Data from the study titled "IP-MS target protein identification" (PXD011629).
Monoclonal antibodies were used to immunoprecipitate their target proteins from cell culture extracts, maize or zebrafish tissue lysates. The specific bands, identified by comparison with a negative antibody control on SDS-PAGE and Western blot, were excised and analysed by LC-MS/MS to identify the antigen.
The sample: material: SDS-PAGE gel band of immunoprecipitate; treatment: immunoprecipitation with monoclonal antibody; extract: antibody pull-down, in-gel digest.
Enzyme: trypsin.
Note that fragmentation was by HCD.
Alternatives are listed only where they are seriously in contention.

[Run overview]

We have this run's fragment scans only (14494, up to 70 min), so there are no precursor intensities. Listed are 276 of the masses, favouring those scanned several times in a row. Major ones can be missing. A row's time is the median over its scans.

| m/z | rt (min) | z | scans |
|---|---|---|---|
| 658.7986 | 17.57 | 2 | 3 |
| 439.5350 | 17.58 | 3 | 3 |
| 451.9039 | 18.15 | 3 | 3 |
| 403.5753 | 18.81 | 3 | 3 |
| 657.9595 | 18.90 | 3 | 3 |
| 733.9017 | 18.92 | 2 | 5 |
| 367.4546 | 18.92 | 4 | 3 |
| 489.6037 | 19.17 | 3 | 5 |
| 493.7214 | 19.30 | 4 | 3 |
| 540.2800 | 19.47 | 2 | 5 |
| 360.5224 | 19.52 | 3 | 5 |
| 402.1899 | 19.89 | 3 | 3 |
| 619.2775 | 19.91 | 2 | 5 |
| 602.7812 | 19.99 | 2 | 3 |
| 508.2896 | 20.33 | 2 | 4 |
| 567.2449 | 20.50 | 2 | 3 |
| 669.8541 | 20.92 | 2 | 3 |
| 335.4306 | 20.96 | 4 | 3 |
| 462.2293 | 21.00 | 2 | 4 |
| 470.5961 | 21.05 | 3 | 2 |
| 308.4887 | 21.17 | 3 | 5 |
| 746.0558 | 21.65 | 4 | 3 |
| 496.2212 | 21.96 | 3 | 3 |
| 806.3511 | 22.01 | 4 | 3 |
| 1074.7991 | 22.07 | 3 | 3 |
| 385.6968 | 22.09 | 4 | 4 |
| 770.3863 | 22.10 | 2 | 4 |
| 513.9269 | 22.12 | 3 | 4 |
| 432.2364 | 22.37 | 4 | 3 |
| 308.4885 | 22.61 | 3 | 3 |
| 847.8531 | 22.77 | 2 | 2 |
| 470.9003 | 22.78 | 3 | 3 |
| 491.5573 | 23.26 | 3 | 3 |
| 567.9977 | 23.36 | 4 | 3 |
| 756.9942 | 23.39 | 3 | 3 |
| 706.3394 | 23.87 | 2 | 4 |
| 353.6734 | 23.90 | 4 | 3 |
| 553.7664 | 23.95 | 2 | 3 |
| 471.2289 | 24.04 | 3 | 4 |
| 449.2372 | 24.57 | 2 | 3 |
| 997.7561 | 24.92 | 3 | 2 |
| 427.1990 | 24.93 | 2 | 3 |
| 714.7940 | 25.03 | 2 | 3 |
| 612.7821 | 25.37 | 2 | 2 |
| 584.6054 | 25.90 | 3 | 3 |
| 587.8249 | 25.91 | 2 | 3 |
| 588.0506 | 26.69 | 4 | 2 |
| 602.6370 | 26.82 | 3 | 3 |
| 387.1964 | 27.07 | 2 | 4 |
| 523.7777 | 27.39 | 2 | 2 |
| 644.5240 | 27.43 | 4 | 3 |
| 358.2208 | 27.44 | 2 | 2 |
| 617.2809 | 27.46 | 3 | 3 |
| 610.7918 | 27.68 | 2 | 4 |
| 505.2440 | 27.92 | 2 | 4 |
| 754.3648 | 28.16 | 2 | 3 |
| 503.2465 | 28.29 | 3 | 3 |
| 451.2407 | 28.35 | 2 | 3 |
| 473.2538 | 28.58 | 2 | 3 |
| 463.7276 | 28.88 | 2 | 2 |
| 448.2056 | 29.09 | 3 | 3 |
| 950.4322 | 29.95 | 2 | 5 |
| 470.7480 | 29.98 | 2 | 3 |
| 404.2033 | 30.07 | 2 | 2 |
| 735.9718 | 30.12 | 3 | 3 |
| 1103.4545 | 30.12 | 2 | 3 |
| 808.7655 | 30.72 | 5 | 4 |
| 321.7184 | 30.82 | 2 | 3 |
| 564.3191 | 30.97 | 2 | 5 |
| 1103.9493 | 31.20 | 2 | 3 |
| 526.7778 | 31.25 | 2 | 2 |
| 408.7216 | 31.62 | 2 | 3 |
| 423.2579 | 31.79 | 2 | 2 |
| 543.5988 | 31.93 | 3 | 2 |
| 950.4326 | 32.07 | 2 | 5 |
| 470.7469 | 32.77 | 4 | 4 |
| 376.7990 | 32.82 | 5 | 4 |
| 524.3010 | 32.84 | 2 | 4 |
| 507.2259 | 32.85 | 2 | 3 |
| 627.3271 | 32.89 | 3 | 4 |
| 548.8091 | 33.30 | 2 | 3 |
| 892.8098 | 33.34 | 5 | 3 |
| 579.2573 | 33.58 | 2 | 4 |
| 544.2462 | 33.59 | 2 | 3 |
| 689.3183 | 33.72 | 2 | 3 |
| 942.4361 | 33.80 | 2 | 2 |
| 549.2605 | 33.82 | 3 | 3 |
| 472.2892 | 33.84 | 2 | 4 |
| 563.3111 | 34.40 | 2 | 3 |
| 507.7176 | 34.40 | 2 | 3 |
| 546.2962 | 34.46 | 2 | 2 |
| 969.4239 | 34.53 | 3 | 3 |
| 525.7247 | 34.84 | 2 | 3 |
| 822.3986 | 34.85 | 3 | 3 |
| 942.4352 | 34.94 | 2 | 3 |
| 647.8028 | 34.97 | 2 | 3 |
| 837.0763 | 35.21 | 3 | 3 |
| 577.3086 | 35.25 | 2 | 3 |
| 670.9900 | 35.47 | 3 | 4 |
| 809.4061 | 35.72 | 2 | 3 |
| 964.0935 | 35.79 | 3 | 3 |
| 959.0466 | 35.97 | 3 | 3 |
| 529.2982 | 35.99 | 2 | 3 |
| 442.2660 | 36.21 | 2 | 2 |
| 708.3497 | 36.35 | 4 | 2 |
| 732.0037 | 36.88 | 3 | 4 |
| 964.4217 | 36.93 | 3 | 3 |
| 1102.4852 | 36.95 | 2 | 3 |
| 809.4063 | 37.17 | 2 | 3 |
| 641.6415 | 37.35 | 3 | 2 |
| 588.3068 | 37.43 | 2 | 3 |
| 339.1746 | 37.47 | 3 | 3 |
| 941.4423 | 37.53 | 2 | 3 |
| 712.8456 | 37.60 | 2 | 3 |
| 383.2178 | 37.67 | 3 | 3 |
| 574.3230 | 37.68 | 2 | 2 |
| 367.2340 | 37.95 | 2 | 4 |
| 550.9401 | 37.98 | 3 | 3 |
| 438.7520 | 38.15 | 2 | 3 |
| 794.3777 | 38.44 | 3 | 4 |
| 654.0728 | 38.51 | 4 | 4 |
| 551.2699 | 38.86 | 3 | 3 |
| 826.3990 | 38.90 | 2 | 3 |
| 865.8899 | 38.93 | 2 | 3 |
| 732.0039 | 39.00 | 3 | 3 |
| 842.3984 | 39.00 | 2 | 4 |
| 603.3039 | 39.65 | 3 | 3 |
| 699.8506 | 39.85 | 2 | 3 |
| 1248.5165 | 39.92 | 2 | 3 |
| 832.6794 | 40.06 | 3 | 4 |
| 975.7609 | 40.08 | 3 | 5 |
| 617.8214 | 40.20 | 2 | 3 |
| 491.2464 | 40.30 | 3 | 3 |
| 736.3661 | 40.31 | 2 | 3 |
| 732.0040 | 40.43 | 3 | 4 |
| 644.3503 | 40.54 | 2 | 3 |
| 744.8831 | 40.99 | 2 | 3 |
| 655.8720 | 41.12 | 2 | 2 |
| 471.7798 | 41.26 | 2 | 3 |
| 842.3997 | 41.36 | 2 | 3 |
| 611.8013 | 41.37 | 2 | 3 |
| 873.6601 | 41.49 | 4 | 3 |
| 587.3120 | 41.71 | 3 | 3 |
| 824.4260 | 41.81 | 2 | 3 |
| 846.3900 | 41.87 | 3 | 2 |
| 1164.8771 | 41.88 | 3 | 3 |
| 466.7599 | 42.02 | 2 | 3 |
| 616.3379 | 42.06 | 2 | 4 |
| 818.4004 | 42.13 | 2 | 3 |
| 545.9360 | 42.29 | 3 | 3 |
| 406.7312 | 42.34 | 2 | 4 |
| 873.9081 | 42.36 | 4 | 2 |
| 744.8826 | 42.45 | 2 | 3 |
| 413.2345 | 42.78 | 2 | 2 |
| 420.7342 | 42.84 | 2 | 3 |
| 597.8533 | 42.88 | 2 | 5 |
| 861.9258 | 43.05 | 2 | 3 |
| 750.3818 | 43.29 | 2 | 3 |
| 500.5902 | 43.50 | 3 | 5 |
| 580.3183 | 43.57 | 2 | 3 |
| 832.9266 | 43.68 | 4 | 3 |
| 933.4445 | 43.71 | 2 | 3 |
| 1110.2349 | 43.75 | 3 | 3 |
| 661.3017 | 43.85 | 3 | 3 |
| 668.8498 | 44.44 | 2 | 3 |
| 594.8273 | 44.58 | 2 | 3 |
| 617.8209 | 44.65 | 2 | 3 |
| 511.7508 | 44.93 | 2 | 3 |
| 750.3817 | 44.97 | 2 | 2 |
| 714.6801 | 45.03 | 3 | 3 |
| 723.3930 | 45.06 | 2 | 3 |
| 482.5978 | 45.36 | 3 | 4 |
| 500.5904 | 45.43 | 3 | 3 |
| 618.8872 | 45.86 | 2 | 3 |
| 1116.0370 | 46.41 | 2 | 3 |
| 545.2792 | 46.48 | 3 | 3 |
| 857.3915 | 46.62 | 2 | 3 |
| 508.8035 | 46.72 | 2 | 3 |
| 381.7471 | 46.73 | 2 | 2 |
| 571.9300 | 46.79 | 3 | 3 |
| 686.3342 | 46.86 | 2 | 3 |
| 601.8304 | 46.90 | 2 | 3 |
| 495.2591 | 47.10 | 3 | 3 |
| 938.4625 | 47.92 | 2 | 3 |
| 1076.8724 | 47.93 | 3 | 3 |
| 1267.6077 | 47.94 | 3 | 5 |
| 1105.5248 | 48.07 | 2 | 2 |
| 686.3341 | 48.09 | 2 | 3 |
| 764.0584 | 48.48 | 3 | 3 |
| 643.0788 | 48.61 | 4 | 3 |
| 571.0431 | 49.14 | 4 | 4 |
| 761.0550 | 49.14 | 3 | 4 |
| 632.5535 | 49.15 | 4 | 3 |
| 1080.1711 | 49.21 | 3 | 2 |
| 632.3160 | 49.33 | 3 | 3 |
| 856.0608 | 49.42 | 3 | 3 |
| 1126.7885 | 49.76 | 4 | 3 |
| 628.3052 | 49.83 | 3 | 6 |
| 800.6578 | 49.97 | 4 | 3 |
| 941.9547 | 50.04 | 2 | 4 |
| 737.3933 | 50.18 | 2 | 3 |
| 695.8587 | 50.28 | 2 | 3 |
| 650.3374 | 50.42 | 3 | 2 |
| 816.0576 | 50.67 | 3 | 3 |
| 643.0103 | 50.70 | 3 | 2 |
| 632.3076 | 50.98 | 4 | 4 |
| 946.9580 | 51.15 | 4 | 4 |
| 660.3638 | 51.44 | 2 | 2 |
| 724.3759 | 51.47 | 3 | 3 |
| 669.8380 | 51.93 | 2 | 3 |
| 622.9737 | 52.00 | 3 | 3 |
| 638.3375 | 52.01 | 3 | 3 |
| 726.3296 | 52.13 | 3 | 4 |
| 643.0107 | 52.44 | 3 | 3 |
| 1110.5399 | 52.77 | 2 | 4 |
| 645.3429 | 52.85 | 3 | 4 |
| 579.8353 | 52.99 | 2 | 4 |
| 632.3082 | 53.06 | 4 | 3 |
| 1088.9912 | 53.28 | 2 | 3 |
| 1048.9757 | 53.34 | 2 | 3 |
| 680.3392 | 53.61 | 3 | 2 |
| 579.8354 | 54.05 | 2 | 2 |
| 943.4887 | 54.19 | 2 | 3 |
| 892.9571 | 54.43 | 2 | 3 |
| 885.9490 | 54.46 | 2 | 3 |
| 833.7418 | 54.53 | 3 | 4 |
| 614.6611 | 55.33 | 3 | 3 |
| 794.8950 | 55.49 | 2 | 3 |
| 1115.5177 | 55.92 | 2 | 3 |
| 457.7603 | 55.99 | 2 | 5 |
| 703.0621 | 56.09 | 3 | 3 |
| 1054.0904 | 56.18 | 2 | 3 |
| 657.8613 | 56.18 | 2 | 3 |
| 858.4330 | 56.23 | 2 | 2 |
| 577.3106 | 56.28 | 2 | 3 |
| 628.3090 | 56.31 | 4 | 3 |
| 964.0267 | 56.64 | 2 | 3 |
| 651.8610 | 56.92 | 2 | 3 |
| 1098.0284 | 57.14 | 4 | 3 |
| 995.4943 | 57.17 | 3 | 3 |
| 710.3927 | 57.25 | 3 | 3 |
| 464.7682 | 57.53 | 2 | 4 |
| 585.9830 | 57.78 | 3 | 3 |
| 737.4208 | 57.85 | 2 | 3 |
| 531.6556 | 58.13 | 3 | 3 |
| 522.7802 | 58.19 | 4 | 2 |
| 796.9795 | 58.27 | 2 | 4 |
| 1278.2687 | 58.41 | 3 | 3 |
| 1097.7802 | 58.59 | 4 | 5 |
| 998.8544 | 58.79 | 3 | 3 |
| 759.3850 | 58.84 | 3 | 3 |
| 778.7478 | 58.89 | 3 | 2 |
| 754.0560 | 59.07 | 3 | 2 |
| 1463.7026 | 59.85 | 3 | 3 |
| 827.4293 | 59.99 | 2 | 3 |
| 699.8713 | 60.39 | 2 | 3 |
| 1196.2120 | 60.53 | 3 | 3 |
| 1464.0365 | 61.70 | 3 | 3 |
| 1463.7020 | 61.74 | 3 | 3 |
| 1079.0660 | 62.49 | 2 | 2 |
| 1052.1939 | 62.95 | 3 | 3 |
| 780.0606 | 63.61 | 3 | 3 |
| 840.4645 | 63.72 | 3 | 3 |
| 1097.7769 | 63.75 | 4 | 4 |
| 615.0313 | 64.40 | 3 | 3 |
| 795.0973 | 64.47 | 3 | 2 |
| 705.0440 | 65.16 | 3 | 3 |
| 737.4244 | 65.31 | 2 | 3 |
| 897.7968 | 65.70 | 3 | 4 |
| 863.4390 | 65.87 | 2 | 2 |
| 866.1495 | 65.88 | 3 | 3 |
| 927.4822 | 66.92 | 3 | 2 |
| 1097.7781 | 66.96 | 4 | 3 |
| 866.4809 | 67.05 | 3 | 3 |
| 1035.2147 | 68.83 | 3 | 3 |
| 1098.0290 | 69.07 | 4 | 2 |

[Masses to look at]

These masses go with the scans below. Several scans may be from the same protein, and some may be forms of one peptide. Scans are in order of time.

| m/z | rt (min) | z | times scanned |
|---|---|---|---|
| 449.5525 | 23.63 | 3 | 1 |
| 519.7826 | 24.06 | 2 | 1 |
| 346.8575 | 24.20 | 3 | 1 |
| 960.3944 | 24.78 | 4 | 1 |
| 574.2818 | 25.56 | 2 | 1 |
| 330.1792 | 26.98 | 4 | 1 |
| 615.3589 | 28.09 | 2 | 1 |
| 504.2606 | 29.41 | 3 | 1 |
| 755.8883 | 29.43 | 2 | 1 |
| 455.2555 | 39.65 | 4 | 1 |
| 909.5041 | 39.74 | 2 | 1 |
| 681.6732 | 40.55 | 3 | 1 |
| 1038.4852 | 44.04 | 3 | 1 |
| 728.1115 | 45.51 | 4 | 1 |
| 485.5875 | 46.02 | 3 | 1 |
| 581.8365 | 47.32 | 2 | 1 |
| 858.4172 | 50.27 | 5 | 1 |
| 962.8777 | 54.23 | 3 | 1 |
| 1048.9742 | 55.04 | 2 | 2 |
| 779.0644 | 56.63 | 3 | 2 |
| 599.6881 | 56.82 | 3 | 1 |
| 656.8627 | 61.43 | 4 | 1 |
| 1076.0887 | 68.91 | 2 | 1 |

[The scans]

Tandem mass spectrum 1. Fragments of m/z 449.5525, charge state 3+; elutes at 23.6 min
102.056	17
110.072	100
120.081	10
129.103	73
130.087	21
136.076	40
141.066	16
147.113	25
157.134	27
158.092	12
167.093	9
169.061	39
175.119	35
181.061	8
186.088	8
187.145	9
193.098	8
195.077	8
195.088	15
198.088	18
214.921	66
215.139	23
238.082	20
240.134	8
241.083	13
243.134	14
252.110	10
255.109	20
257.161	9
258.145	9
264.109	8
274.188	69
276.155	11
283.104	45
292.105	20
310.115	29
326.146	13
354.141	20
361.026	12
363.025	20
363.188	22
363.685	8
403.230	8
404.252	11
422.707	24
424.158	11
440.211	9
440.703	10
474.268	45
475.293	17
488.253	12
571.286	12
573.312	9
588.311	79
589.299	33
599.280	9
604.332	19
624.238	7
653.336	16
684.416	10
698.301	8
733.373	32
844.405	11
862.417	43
Candidates, best first:
  EGGGAIEEEAKEK, 0.99
Matched peaks: 129.103 (y1-H2O+), 283.104 (b4-H2O+), 862.417 (y7+), 169.061 (b2-H2O+), 733.373 (y6+), 147.113 (y1+), 422.707 (y7-H2O++), 130.087 (y1-NH3+), 354.141 (b5-H2O+), 604.332 (y5+), 102.056 (a1+), 475.293 (y4+), 488.253 (y8++), 404.252 (y3+), 276.155 (y2+), 844.405 (y7-H2O+), 258.145 (y2-H2O+), 186.088 (internal-GGA)

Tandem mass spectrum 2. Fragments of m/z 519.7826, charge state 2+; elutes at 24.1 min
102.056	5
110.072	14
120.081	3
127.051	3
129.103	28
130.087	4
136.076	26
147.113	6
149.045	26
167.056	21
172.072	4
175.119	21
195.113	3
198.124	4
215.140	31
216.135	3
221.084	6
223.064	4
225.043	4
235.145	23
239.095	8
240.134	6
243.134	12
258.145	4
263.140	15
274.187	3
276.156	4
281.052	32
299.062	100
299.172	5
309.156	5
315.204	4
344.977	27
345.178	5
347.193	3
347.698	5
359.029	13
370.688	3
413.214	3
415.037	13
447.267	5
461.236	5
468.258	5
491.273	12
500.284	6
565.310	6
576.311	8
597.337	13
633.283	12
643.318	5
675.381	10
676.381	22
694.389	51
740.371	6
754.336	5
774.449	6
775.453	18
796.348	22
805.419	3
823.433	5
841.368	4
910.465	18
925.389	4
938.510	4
Candidates, best first:
  KSEPPPLDR, 0.99
Matched peaks: 694.389 (y6+), 676.381 (y6-H2O+), 175.119 (y1+), 910.465 (y8+), 597.337 (y5+), 500.284 (y4+), 345.178 (b3+), 347.698 (y6++), 823.433 (y7+), 299.172 (y5++), 102.056 (E immonium), 198.124 (b2-H2O+), 216.135 (b2+), 805.419 (y7-H2O+)

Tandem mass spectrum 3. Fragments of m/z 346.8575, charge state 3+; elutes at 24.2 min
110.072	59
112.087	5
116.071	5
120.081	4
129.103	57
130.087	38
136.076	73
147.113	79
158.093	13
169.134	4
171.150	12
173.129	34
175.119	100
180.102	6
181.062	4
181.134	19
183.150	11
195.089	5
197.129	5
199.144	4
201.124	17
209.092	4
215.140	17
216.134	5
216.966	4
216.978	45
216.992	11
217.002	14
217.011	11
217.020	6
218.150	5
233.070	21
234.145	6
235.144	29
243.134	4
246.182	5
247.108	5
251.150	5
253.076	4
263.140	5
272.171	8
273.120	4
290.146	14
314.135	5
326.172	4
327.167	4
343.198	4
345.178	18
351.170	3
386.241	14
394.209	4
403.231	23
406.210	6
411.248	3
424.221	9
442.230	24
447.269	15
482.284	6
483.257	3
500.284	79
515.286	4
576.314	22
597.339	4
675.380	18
The same neutral mass as scan 2, in a different charge state and at about the same time. The peaks in common include that scan's b2+, b3+, y1+, y4+ and y5+.
Candidates, best first:
  KSEPPPLDR, 0.99
Matched peaks: 175.119 (y1+), 500.284 (y4+), 442.230 (b4+), 403.231 (y3+), 345.178 (b3+), 290.146 (y2+), 158.093 (y1-NH3+), 424.221 (b4-H2O+), 314.135 (internal-SEP), 216.134 (b2+), 112.087 (R-NH3 immonium), 273.120 (y2-NH3+), 326.172 (internal-PLD), 597.339 (y5+), 327.167 (b3-H2O+), 483.257 (y4-NH3+)

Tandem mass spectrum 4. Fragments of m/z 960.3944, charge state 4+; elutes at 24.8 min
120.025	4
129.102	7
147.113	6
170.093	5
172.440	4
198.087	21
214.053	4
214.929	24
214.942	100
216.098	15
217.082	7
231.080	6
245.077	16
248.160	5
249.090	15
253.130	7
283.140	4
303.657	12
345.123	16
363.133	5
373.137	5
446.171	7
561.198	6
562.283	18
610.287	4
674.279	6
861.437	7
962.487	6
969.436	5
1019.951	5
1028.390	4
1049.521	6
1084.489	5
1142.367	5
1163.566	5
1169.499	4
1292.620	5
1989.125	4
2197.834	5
Candidates, best first:
  GGTM[Oxidation]TDLDEQEDESM[Oxidation]ETTGKDEDENSTGNKGEQTK, 0.90
Matched peaks: 198.087 (b3-H2O+), 562.283 (y5+), 345.123 (b4-H2O+), 216.098 (b3+), 861.437 (y8+), 129.102 (y1-H2O+), 446.171 (b5-H2O+), 253.130 (y4++), 962.487 (y9+), 561.198 (b6-H2O+), 1049.521 (y10+), 674.279 (b7-H2O+), 147.113 (y1+), 969.436 (y18++), 1163.566 (y11+), 1292.620 (y12+), 1019.951 (y19++), 373.137 (internal-DEQ), 248.160 (y2+), 363.133 (b4+), 1084.489 (y20++)

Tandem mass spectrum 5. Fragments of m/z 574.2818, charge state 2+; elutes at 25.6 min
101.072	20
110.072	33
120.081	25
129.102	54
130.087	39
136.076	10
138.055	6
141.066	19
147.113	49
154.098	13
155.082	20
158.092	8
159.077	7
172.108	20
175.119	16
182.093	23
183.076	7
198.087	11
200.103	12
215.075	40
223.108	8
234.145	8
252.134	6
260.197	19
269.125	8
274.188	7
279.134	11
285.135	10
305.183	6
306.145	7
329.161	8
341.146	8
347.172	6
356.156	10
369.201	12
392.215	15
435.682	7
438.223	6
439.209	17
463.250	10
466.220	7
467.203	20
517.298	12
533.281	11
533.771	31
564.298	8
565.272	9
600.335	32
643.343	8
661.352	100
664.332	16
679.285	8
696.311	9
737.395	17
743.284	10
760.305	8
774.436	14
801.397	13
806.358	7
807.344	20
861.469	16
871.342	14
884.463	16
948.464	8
Candidates, best first:
  QAFHM[Oxidation]EQLK, 0.99
Matched peaks: 129.102 (y1-H2O+), 147.113 (y1+), 130.087 (y1-NH3+), 110.072 (H immonium), 600.335 (y5-CH4SO+), 120.081 (F immonium), 182.093 (b2-H2O+), 101.072 (a1+), 467.203 (b4-NH3+), 172.108 (a2+), 260.197 (y2+), 737.395 (y6-CH4SO+), 884.463 (y7-CH4SO+), 664.332 (y5+), 871.342 (b7-NH3+), 801.397 (y6+), 200.103 (b2+), 517.298 (y4+), 743.284 (b6-NH3+), 565.272 (prec-H2O++), 696.311 (b6-CH4SO+), 948.464 (y7+), 760.305 (b6+), 329.161 (b3-H2O+), 435.682 (b7-H2O++), 183.076 (b2-NH3+), 466.220 (b4-H2O+), 347.172 (b3+)
Further peaks fit a co-eluting peptide: GTQSLPTASASK [z=2] - 159.077 (b2+), 234.145 (y2+), 305.183 (y3+), 392.215 (y4+), 463.250 (y5+), 564.298 (y6+), 661.352 (y7+), 774.436 (y8+), 861.469 (y9+)

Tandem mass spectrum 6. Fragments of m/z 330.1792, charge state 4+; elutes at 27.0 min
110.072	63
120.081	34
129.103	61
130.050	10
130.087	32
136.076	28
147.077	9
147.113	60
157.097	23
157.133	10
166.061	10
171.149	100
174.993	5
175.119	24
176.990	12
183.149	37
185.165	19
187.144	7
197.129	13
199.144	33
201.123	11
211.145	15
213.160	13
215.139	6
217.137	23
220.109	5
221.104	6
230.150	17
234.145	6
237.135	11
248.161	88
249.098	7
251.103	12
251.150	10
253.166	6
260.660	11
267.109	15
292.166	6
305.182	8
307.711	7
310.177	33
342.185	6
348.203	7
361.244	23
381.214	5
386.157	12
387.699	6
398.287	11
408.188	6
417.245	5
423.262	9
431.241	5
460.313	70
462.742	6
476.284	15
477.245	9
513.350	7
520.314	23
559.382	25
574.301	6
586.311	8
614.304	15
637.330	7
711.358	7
Candidates, best first:
  SPPLHEHPLYK, 0.90
Matched peaks: 110.072 (H immonium), 129.103 (y1-H2O+), 147.113 (y1+), 310.177 (y2+), 130.087 (y1-NH3+), 136.076 (Y immonium), 157.097 (a2+), 520.314 (y4+), 614.304 (internal-PLHEH), 260.660 (y4++), 477.245 (internal-PLHE), 423.262 (y3+), 147.077 (y2-NH3++), 711.358 (internal-PPLHEH), 348.203 (internal-PLH), 292.166 (y2-H2O+), 574.301 (internal-PPLHE)

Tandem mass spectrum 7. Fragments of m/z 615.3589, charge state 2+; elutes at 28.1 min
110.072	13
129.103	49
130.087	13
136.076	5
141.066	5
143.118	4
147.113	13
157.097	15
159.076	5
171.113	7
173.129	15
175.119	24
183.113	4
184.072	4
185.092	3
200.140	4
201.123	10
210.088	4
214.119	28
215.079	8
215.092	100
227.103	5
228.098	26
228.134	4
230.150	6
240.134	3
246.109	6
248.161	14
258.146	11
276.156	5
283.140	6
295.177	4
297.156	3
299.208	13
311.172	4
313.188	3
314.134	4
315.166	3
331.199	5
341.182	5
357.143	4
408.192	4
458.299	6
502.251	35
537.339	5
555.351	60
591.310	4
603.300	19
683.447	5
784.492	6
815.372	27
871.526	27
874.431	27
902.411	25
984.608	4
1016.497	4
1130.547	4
Candidates, best first:
  GTSISTKPPLTK, 0.99
Matched peaks: 555.351 (y5+), 129.103 (y1-H2O+), 871.526 (y8+), 228.098 (b3-H2O+), 248.161 (y2+), 130.087 (y1-NH3+), 147.113 (y1+), 230.150 (y2-H2O+), 784.492 (y7+), 246.109 (b3+), 458.299 (y4+), 141.066 (b2-H2O+), 159.076 (b2+), 683.447 (y6+), 341.182 (b4-H2O+), 537.339 (y5-H2O+), 984.608 (y9+)

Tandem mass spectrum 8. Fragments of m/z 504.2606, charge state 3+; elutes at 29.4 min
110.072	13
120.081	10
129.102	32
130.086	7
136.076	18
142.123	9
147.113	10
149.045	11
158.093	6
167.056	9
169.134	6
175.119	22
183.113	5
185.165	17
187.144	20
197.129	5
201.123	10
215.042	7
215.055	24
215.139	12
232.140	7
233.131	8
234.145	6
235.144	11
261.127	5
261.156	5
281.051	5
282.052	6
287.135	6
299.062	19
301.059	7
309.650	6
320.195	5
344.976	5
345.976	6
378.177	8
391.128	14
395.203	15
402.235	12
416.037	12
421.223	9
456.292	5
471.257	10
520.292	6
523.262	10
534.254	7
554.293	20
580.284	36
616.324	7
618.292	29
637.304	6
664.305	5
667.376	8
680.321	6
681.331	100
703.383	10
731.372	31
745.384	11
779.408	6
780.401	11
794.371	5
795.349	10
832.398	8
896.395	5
Candidates, best first:
  KVNEM[Oxidation]IVTGQYGR, 0.99
Matched peaks: 681.331 (y6+), 580.284 (y5+), 731.372 (b6+), 618.292 (b5+), 175.119 (y1+), 554.293 (b5-CH4SO+), 136.076 (Y immonium), 395.203 (y3+), 391.128 (internal-NEM[Oxidation]), 780.401 (y7+), 703.383 (a6+), 471.257 (b4+), 523.262 (y4+), 201.123 (internal-VT), 378.177 (y3-NH3+), 233.131 (internal-M[Oxidation]I-CO), 667.376 (b6-CH4SO+), 232.140 (y2+), 309.650 (b5++), 287.135 (internal-TGQ), 158.093 (y1-NH3+), 664.305 (y6-NH3+), 183.113 (internal-VT-H2O), 261.127 (internal-M[Oxidation]I)
Further peaks fit a co-eluting peptide: LTDC[Carbamidomethyl]VVM[Oxidation]R [z=2] - 215.139 (b2+), 421.223 (y3+), 520.292 (y4+), 680.321 (y5+), 795.349 (y6+), 896.395 (y7+)

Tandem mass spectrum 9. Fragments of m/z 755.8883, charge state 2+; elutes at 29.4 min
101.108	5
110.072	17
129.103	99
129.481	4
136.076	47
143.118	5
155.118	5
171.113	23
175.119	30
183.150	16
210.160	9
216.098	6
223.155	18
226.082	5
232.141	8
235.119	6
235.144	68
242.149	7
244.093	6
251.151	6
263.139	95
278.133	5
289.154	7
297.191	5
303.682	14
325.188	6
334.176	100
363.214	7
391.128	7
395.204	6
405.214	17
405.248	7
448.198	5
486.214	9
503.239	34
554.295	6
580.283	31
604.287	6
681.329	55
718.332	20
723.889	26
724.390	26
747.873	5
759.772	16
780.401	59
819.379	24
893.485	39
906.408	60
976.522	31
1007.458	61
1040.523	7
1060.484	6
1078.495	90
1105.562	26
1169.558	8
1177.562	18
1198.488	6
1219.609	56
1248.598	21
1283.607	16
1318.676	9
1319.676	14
The same neutral mass as scan 8, in a different charge state and at about the same time. Shared peaks include scan 8's y1+, y2+, y3+, y5+, y6+ and y7+.
Candidates, best first:
  KVNEM[Oxidation]IVTGQYGR, 0.99
Matched peaks: 780.401 (y7+), 1219.609 (y11-CH4SO+), 681.329 (y6+), 136.076 (Y immonium), 893.485 (y8+), 580.283 (y5+), 976.522 (y9-CH4SO+), 175.119 (y1+), 724.390 (prec-CH4SO++ isotope), 1105.562 (y10-CH4SO+), 723.889 (prec-CH4SO++), 1283.607 (y11+), 1319.676 (y12-CH4SO+ isotope), 210.160 (b2-H2O+), 1318.676 (y12-CH4SO+), 232.141 (y2+), 1169.558 (y10+), 1040.523 (y9+), 391.128 (internal-NEM[Oxidation]), 395.204 (y3+), 554.295 (b5-CH4SO+), 325.188 (b3-NH3+), 101.108 (a1+)
Further peaks fit a co-eluting peptide: VYAVATSTNTPC[Carbamidomethyl]AR [z=2] - 263.139 (b2+), 334.176 (b3+), 503.239 (y4+), 604.287 (y5+), 718.332 (y6+), 819.379 (y7+), 906.408 (y8+), 1007.458 (y9+), 1078.495 (y10+), 1177.562 (y11+), 1248.598 (y12+)

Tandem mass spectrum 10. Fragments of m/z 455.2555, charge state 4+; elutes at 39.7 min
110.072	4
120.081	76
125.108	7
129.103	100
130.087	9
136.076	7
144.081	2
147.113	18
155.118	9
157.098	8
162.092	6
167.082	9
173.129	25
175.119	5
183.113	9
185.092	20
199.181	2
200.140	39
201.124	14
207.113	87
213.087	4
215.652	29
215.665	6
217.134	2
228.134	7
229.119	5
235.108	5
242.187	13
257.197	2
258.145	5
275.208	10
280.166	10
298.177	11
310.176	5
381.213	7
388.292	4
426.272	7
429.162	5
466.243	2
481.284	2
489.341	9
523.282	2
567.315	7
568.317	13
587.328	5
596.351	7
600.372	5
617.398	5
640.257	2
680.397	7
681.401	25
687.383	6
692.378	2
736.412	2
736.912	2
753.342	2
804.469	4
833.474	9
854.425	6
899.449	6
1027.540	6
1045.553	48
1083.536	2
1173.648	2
Candidates, best first:
  LSFPSIKPDTDQTLKK, 0.98
Matched peaks: 129.103 (y1-H2O+), 120.081 (F immonium), 1045.553 (y9+), 173.129 (a2+), 147.113 (y1+), 201.124 (b2+), 298.177 (internal-PSI), 275.208 (y2+), 280.166 (internal-PSI-H2O), 183.113 (b2-H2O+), 833.474 (y7+), 130.087 (y1-NH3+), 489.341 (y4+), 426.272 (internal-PSIK), 1027.540 (y9-H2O+), 687.383 (y12++), 617.398 (y5+), 429.162 (internal-PDTD), 600.372 (y5-NH3+), 587.328 (y10++), 388.292 (y3+), 257.197 (y2-H2O+), 1173.648 (y10+), 523.282 (y9++), 466.243 (y8-NH3++)

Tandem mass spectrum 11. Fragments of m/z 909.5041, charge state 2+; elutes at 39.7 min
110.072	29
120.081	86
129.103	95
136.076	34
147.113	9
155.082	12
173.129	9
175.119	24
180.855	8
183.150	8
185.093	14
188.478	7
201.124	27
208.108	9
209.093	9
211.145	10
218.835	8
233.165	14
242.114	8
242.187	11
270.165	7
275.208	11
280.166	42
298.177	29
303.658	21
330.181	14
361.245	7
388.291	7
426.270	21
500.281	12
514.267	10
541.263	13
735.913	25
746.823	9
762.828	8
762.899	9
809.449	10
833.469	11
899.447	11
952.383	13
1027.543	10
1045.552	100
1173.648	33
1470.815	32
Same neutral mass as scan 10, in a different charge state and at about the same time. Shared peaks include scan 10's b2+, y1+, y2+, y3+, y7+, y9+ and y10+.
Candidates, best first:
  LSFPSIKPDTDQTLKK, 0.99
Matched peaks: 1045.552 (y9+), 129.103 (y1-H2O+), 120.081 (F immonium), 280.166 (internal-PSI-H2O), 1173.648 (y10+), 1470.815 (y13+), 298.177 (internal-PSI), 201.124 (b2+), 735.913 (y13++), 426.270 (internal-PSIK), 330.181 (b3-H2O+), 185.093 (internal-PS), 275.208 (y2+), 242.187 (internal-IK), 833.469 (y7+), 1027.543 (y9-H2O+), 514.267 (b5-H2O+), 809.449 (y14++), 147.113 (y1+), 173.129 (a2+), 388.291 (y3+)

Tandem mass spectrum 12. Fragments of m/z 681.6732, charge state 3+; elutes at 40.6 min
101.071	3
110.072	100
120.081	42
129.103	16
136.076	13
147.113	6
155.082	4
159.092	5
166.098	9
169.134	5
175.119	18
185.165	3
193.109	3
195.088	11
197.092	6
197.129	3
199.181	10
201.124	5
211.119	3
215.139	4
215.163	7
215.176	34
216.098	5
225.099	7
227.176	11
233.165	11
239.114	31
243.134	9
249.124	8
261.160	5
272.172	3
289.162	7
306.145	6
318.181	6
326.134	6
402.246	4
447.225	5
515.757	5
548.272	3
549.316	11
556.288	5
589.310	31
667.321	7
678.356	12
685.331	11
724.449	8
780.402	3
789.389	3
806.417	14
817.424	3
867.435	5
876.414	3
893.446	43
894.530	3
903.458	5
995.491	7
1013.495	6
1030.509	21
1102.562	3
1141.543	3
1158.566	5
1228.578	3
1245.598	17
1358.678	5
Candidates, best first:
  HTGFLEISQHSQEFINR, 0.99
Matched peaks: 110.072 (H immonium), 893.446 (y7+), 120.081 (F immonium), 239.114 (b2+), 1030.509 (y8+), 175.119 (y1+), 1245.598 (y10+), 806.417 (y6+), 678.356 (y5+), 549.316 (y4+), 233.165 (internal-FL-CO), 685.331 (b6+), 243.134 (internal-LE), 995.491 (b9-H2O+), 225.099 (internal-HS), 289.162 (y2+), 667.321 (b6-H2O+), 318.181 (internal-GFL), 306.145 (internal-TGF), 261.160 (internal-FL), 1358.678 (y11+), 556.288 (b5+), 201.124 (internal-IS), 867.435 (b8-H2O+), 216.098 (internal-SQ), 447.225 (y7++), 1158.566 (y9+), 515.757 (y8++), 215.139 (internal-LE-CO), 402.246 (y3+), 101.071 (Q immonium), 876.414 (y7-NH3+), 780.402 (b7-H2O+), 789.389 (y6-NH3+), 1141.543 (y9-NH3+), 1228.578 (y10-NH3+), 211.119 (a2+)

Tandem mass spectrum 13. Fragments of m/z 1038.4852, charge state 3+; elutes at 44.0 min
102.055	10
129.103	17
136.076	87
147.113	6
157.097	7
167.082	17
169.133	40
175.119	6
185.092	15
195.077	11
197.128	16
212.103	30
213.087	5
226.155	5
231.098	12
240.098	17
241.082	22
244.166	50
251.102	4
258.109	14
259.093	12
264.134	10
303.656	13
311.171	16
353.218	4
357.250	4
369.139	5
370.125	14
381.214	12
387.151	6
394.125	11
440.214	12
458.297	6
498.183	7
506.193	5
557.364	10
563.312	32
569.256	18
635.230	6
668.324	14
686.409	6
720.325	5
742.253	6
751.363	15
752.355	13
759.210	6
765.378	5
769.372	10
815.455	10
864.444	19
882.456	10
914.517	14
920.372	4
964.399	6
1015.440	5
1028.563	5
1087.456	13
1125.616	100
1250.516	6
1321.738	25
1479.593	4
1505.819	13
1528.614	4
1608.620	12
Candidates, best first:
  EEEQEDLTKDM[Oxidation]DEPSPVPNVEEVTLPK, 0.98
Matched peaks: 1125.616 (y10+), 244.166 (y2+), 169.133 (internal-PV-CO), 563.312 (y10++), 212.103 (internal-PN), 1321.738 (y12+), 241.082 (b2-H2O+), 569.256 (internal-PNVEE), 167.082 (internal-PS-H2O), 129.103 (y1-H2O+), 240.098 (internal-EQ-H2O), 311.171 (internal-VPN), 197.128 (internal-PV), 185.092 (internal-PS), 258.109 (internal-EQ), 370.125 (b3-H2O+), 668.324 (internal-PNVEEV), 914.517 (y8+), 1505.819 (y14+), 440.214 (internal-PNVE), 381.214 (internal-PSPV), 231.098 (a2+), 1608.620 (b13+), 259.093 (b2+), 557.364 (y5+), 102.055 (a1+), 815.455 (y7+), 498.183 (b4-H2O+), 157.097 (internal-PS-CO), 458.297 (y4+), 387.151 (internal-EEQ), 742.253 (b6-H2O+), 686.409 (y6+), 147.113 (y1+), 226.155 (y2-H2O+), 1028.563 (y9+), 369.139 (internal-EEQ-H2O), 506.193 (internal-KDM[Oxidation]D), 1479.593 (b12+), 357.250 (y3+)

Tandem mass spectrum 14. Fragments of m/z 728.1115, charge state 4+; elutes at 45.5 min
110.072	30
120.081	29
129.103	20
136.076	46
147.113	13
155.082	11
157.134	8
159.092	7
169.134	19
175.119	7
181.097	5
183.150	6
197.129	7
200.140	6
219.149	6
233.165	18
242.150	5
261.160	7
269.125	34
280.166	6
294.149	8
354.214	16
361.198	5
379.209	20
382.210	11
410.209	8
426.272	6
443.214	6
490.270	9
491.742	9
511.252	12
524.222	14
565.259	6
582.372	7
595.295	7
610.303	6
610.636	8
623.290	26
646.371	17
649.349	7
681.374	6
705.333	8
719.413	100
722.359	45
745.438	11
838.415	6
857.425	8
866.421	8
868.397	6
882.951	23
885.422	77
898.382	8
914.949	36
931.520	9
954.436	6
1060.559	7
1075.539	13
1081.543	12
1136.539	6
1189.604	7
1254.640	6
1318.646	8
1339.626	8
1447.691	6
Candidates, best first:
  NNASHVVYPVPGNLEEEEWVRPVM[Oxidation]K, 0.99
Matched peaks: 885.422 (b8+), 136.076 (Y immonium), 722.359 (b7+), 914.949 (y15++), 269.125 (internal-PGN), 110.072 (H immonium), 623.290 (b6+), 882.951 (y15-CH4SO++), 129.103 (y1-H2O+), 169.134 (internal-PV-CO), 646.371 (y5+), 524.222 (b5+), 147.113 (y1+), 1081.543 (b10+), 511.252 (internal-PGNLE), 745.438 (y6+), 382.210 (internal-PGNL), 155.082 (internal-PG), 490.270 (y4+), 491.742 (b9++), 931.520 (y7+), 857.425 (y14-H2O++), 294.149 (y2+), 705.333 (b7-NH3+), 866.421 (y14++), 1318.646 (y10+), 610.636 (y15+++ isotope), 159.092 (W immonium), 1189.604 (y9+), 197.129 (internal-PV), 595.295 (a6+), 582.372 (y5-CH4SO+), 1060.559 (y8+), 426.272 (y4-CH4SO+), 868.397 (b8-NH3+), 443.214 (b8++), 1447.691 (y11+), 610.303 (y15+++)

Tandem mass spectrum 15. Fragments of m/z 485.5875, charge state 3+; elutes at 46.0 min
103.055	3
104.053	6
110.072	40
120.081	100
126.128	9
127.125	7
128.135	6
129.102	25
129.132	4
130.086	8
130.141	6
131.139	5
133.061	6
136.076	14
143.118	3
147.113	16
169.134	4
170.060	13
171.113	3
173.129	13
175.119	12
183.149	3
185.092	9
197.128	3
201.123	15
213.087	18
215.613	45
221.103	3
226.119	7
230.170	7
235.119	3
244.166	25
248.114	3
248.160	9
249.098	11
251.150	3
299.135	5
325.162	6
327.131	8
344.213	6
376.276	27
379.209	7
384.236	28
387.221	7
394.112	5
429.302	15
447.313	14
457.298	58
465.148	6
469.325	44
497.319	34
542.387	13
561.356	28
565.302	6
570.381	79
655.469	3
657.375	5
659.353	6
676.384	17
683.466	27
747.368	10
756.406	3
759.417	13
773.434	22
Candidates, best first:
  RLNIFDMM[Oxidation]AVTK, 0.95
  RLNIFDM[Oxidation]MAVTK, 0.05
Same sequence; the site is what is uncertain.
Matched peaks (top candidate): 120.081 (F immonium), 469.325 (a4+), 497.319 (b4+), 384.236 (b3+), 129.102 (y1-H2O+), 147.113 (y1+), 201.123 (y4-NH3++), 759.417 (b6+), 747.368 (y7-CH4SO+), 248.160 (y2+), 130.086 (y1-NH3+), 565.302 (y5+), 104.053 (M immonium), 465.148 (internal-DMM[Oxidation]A), 394.112 (internal-DMM[Oxidation])

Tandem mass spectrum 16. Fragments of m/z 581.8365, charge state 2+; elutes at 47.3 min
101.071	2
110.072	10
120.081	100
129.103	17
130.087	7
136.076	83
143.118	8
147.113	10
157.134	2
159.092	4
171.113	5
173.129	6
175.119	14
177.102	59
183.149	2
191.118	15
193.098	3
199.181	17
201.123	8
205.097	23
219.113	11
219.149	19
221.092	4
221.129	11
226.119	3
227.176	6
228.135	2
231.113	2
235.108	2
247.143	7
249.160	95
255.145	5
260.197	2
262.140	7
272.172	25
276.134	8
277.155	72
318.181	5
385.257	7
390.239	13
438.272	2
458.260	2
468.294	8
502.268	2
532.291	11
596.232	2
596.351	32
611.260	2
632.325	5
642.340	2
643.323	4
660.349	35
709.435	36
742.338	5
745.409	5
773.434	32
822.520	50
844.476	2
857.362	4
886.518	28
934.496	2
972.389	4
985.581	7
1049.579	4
Candidates, best first:
  LYLIQM[Oxidation]IPR, 0.99
Matched peaks: 249.160 (a2+), 136.076 (Y immonium), 277.155 (b2+), 822.520 (y7-CH4SO+), 709.435 (y6-CH4SO+), 660.349 (y5+), 773.434 (y6+), 596.351 (y5-CH4SO+), 886.518 (y7+), 272.172 (y2+), 199.181 (internal-LI-CO), 175.119 (y1+), 390.239 (b3+), 532.291 (y4+), 468.294 (y4-CH4SO+), 385.257 (y3+), 985.581 (y8-CH4SO+), 227.176 (internal-LI), 255.145 (y2-NH3+), 643.323 (y5-NH3+), 1049.579 (y8+), 101.071 (Q immonium), 502.268 (internal-LIQM[Oxidation])

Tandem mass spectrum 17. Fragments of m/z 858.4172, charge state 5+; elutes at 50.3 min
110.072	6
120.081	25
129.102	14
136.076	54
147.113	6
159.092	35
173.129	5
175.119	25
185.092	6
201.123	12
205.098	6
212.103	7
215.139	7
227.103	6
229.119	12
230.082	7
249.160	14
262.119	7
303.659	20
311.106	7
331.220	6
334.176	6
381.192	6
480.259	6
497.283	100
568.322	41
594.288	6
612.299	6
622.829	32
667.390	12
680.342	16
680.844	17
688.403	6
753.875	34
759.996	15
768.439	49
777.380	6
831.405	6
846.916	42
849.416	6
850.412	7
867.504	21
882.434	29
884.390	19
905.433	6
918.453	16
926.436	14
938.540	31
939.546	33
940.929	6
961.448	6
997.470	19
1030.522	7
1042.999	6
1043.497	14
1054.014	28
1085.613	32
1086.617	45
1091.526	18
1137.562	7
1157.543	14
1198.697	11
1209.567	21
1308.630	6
Candidates, best first:
  NPDLHEDNVTEQTHHIIIPSYAAWFDYNSVHAIERR, 0.90
Matched peaks: 136.076 (Y immonium), 846.916 (y13++), 159.092 (W immonium), 753.875 (y12++), 622.829 (y10++), 882.434 (y14++), 1054.014 (b18++), 175.119 (y1+), 120.081 (F immonium), 884.390 (b15++), 997.470 (b17++), 1091.526 (y18++), 680.844 (y11++ isotope), 680.342 (y11++), 212.103 (b2+), 612.299 (y15+++), 110.072 (H immonium), 331.220 (y2+), 940.929 (b16++), 1042.999 (y17++)
Further peaks fit a co-eluting peptide: SSGPTSLFAVTVAPPGAR [z=2] - 497.283 (y5+), 568.322 (y6+), 667.390 (y7+), 768.439 (y8+), 777.380 (b8+), 867.504 (y9+), 938.540 (y10+), 1085.613 (y11+), 1198.697 (y12+)

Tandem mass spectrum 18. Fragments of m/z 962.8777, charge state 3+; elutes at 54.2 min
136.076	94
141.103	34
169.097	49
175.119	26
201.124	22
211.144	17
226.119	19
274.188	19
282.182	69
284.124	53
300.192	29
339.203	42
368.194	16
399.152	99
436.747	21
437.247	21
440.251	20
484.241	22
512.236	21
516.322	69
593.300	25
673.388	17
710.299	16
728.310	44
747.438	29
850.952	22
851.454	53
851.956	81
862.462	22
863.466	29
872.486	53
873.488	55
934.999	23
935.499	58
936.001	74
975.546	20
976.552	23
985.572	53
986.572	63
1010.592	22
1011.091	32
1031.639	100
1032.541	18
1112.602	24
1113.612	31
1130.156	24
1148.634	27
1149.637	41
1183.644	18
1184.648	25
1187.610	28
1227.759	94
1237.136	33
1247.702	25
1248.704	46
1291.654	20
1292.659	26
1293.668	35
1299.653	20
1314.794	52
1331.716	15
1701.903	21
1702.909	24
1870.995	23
Candidates, best first:
  TSPLQTPAAPGAAAGPALSPVPPVVHLTLR, 0.60
  another sequence or form, 0.40
Matched peaks: 1031.639 (y9+), 1227.759 (y11+), 516.322 (y9++), 1314.794 (y12+), 1011.091 (y21++ isotope), 175.119 (y1+), 1184.648 (b26-NH3++), 1130.156 (y24++), 1010.592 (y21++)

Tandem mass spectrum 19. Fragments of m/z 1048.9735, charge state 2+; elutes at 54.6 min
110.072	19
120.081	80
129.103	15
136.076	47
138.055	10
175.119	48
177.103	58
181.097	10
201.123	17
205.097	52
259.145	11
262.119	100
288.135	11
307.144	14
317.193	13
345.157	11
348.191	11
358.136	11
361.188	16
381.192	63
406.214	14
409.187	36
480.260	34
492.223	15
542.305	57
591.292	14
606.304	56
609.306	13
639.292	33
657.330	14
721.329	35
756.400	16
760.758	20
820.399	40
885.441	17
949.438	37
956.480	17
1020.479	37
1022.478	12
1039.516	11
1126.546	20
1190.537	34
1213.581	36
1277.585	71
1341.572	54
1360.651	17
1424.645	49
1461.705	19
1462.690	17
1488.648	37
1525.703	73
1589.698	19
Candidates, best first: no confident match

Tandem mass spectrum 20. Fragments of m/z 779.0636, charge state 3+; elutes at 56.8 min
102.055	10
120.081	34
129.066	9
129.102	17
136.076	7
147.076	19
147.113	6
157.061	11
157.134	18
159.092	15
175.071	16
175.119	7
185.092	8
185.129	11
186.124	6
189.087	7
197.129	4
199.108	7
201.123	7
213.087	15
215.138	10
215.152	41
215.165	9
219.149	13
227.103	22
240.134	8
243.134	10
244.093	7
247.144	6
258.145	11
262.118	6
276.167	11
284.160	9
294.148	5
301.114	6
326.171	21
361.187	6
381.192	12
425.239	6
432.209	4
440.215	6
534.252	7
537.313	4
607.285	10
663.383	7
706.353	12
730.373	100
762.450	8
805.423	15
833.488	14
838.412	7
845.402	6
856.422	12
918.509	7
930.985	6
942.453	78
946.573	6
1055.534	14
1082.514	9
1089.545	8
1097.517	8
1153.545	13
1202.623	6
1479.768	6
Candidates, best first:
  TSLSSPPWPEVVLPDPVEETR, 0.99
Matched peaks: 730.373 (y6+), 942.453 (y8+), 326.171 (internal-PEV), 159.092 (W immonium), 1055.534 (y9+), 706.353 (internal-PPWPEV), 381.192 (internal-PPW), 856.422 (b8+), 276.167 (y2+), 607.285 (internal-PPWPE), 102.055 (E immonium), 284.160 (b3-H2O+), 1082.514 (b10+), 189.087 (b2+), 534.252 (y4+), 175.119 (y1+), 838.412 (b8-H2O+), 425.239 (internal-PEVV), 1479.768 (y13+), 845.402 (y7+)

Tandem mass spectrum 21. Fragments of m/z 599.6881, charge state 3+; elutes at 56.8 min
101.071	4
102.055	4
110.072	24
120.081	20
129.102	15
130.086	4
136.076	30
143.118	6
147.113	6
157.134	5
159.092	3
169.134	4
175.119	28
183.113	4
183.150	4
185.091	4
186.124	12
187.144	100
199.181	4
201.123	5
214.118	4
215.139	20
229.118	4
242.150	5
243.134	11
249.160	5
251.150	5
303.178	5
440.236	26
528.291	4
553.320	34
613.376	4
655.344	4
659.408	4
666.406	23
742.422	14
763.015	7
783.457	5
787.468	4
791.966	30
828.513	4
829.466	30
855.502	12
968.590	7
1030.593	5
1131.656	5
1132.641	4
Candidates, best first:
  TLGSLRNILYLLHQR, 0.99
Matched peaks: 187.144 (a2+), 553.320 (y4+), 829.466 (y6+), 136.076 (Y immonium), 791.966 (y13++), 175.119 (y1+), 440.236 (y3+), 110.072 (H immonium), 666.406 (y5+), 215.139 (b2+), 742.422 (b7+), 855.502 (b8+), 968.590 (b9+), 1131.656 (b10+), 783.457 (y13-NH3++), 201.123 (internal-SL), 303.178 (y2+), 251.150 (internal-LH), 101.071 (Q immonium), 183.113 (internal-SL-H2O)

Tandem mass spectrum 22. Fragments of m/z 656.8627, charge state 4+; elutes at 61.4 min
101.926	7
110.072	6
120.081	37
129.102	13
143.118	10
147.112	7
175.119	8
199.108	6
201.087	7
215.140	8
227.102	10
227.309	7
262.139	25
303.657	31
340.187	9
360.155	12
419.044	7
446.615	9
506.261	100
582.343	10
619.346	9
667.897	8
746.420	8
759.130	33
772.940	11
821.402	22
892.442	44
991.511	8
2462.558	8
Candidates, best first:
  KRIEPLSPELVAAASAVADSLPFDK, 0.90
Matched peaks: 506.261 (y4+), 892.442 (y8+), 120.081 (F immonium), 262.139 (y2+), 821.402 (y7+), 129.102 (y1-H2O+), 360.155 (internal-PFD), 772.940 (b15-H2O++), 227.102 (internal-EP), 582.343 (b10++), 340.187 (internal-IEP), 619.346 (y5+), 991.511 (y9+), 147.112 (y1+), 199.108 (internal-EP-CO)

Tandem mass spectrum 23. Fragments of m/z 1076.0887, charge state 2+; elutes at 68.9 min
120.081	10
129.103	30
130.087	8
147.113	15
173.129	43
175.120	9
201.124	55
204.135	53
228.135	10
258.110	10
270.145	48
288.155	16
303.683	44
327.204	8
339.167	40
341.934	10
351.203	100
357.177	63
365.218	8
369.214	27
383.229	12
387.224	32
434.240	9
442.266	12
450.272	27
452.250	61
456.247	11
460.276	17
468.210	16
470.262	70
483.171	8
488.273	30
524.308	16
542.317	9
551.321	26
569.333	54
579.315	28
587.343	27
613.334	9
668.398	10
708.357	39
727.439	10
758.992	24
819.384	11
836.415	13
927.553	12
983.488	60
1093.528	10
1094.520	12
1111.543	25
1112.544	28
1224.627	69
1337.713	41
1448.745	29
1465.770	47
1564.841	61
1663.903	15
Candidates, best first:
  SLSSLVVQLLQFQEEVFGK, 0.99
Matched peaks: 351.203 (y3+), 470.262 (b5-H2O+), 1224.627 (y10+), 357.177 (b4-H2O+), 1564.841 (y13+), 983.488 (y8+), 201.124 (b2+), 569.333 (b6-H2O+), 204.135 (y2+), 270.145 (b3-H2O+), 1465.770 (y12+), 173.129 (a2+), 1337.713 (y11+), 708.357 (y6+), 387.224 (internal-SSLV), 129.103 (y1-H2O+), 488.273 (b5+), 1448.745 (y12-NH3+), 579.315 (y5+), 1112.544 (y9+ isotope), 450.272 (y4+), 587.343 (b6+), 1111.543 (y9+), 460.276 (a5+), 288.155 (b3+), 147.113 (y1+), 1663.903 (y14+), 836.415 (y7+), 927.553 (b9+), 1094.520 (y9-NH3+), 819.384 (y7-NH3+), 228.135 (internal-VQ), 668.398 (b7-H2O+), 120.081 (F immonium), 258.110 (internal-QE), 1093.528 (y9-H2O+), 327.204 (internal-VVQ), 130.087 (y1-NH3+)

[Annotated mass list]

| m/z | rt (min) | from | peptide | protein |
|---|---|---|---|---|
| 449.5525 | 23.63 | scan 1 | EGGGAIEEEAKEK | SMARCC2 |
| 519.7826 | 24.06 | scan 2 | KSEPPPLDR | MRPL37 |
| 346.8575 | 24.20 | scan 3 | KSEPPPLDR | MRPL37 |
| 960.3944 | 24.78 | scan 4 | GGTM[Oxidation]TDLDEQEDESM[Oxidation]ETTGKDEDENSTGNKGEQTK | SMARCC2 |
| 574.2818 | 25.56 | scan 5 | QAFHM[Oxidation]EQLK | SMARCC2 |
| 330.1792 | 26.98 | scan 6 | SPPLHEHPLYK | MRPL37 |
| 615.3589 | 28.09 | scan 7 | GTSISTKPPLTK | RFC4 |
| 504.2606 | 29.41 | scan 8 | KVNEM[Oxidation]IVTGQYGR | MRPL21 |
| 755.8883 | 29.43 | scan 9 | KVNEM[Oxidation]IVTGQYGR | MRPL21 |
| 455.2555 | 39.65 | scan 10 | LSFPSIKPDTDQTLKK | DPF2 |
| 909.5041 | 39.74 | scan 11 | LSFPSIKPDTDQTLKK | DPF2 |
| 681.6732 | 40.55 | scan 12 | HTGFLEISQHSQEFINR | TRMT10C |
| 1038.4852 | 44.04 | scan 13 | EEEQEDLTKDM[Oxidation]DEPSPVPNVEEVTLPK | SMARCC2 |
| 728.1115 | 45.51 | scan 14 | NNASHVVYPVPGNLEEEEWVRPVM[Oxidation]K | SMARCC2 |
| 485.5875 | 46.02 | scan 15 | RLNIFDMM[Oxidation]AVTK (site uncertain) | MRPS31 |
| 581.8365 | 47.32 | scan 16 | LYLIQM[Oxidation]IPR | TFB2M |
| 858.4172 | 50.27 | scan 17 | NPDLHEDNVTEQTHHIIIPSYAAWFDYNSVHAIERR | SMARCC2 |
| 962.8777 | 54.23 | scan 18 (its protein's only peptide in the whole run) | TSPLQTPAAPGAAAGPALSPVPPVVHLTLR (uncertain) | BCL2, if the peptide is right (rests on one peptide) |
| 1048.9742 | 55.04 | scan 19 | unassigned | - |
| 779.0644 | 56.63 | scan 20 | TSLSSPPWPEVVLPDPVEETR | MRPL21 |
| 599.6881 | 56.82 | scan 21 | TLGSLRNILYLLHQR | SLC25A17 |
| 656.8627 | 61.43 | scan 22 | KRIEPLSPELVAAASAVADSLPFDK | MRPS31 |
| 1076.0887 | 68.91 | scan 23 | SLSSLVVQLLQFQEEVFGK | SMARCC2 |

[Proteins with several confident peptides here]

- Scans 1, 4, 5, 13, 14, 17 and 23: 7 peptides of SWI/SNF complex subunit SMARCC2 (SMARCC2, Q8TAQ2, Homo sapiens). These scans cover residues 48-66, 172-196, 333-359, 374-444, 777-789 and 932-940 of its 1214 residues.
- Scans 2, 3 and 6: 2 peptides of Large ribosomal subunit protein mL37 (MRPL37, Q9BZE1, Homo sapiens). These scans cover residues 40-48 and 90-100 of its 423 residues.
- Scans 8, 9 and 20: 2 peptides of Large ribosomal subunit protein bL21m (MRPL21, Q7Z2W9, Homo sapiens). These scans cover residues 54-74 and 82-94 of its 205 residues.
- Scans 15 and 22: 2 peptides of Small ribosomal subunit protein mS31 (MRPS31, Q92665, Homo sapiens). These scans cover residues 146-170 and 255-266 of its 395 residues.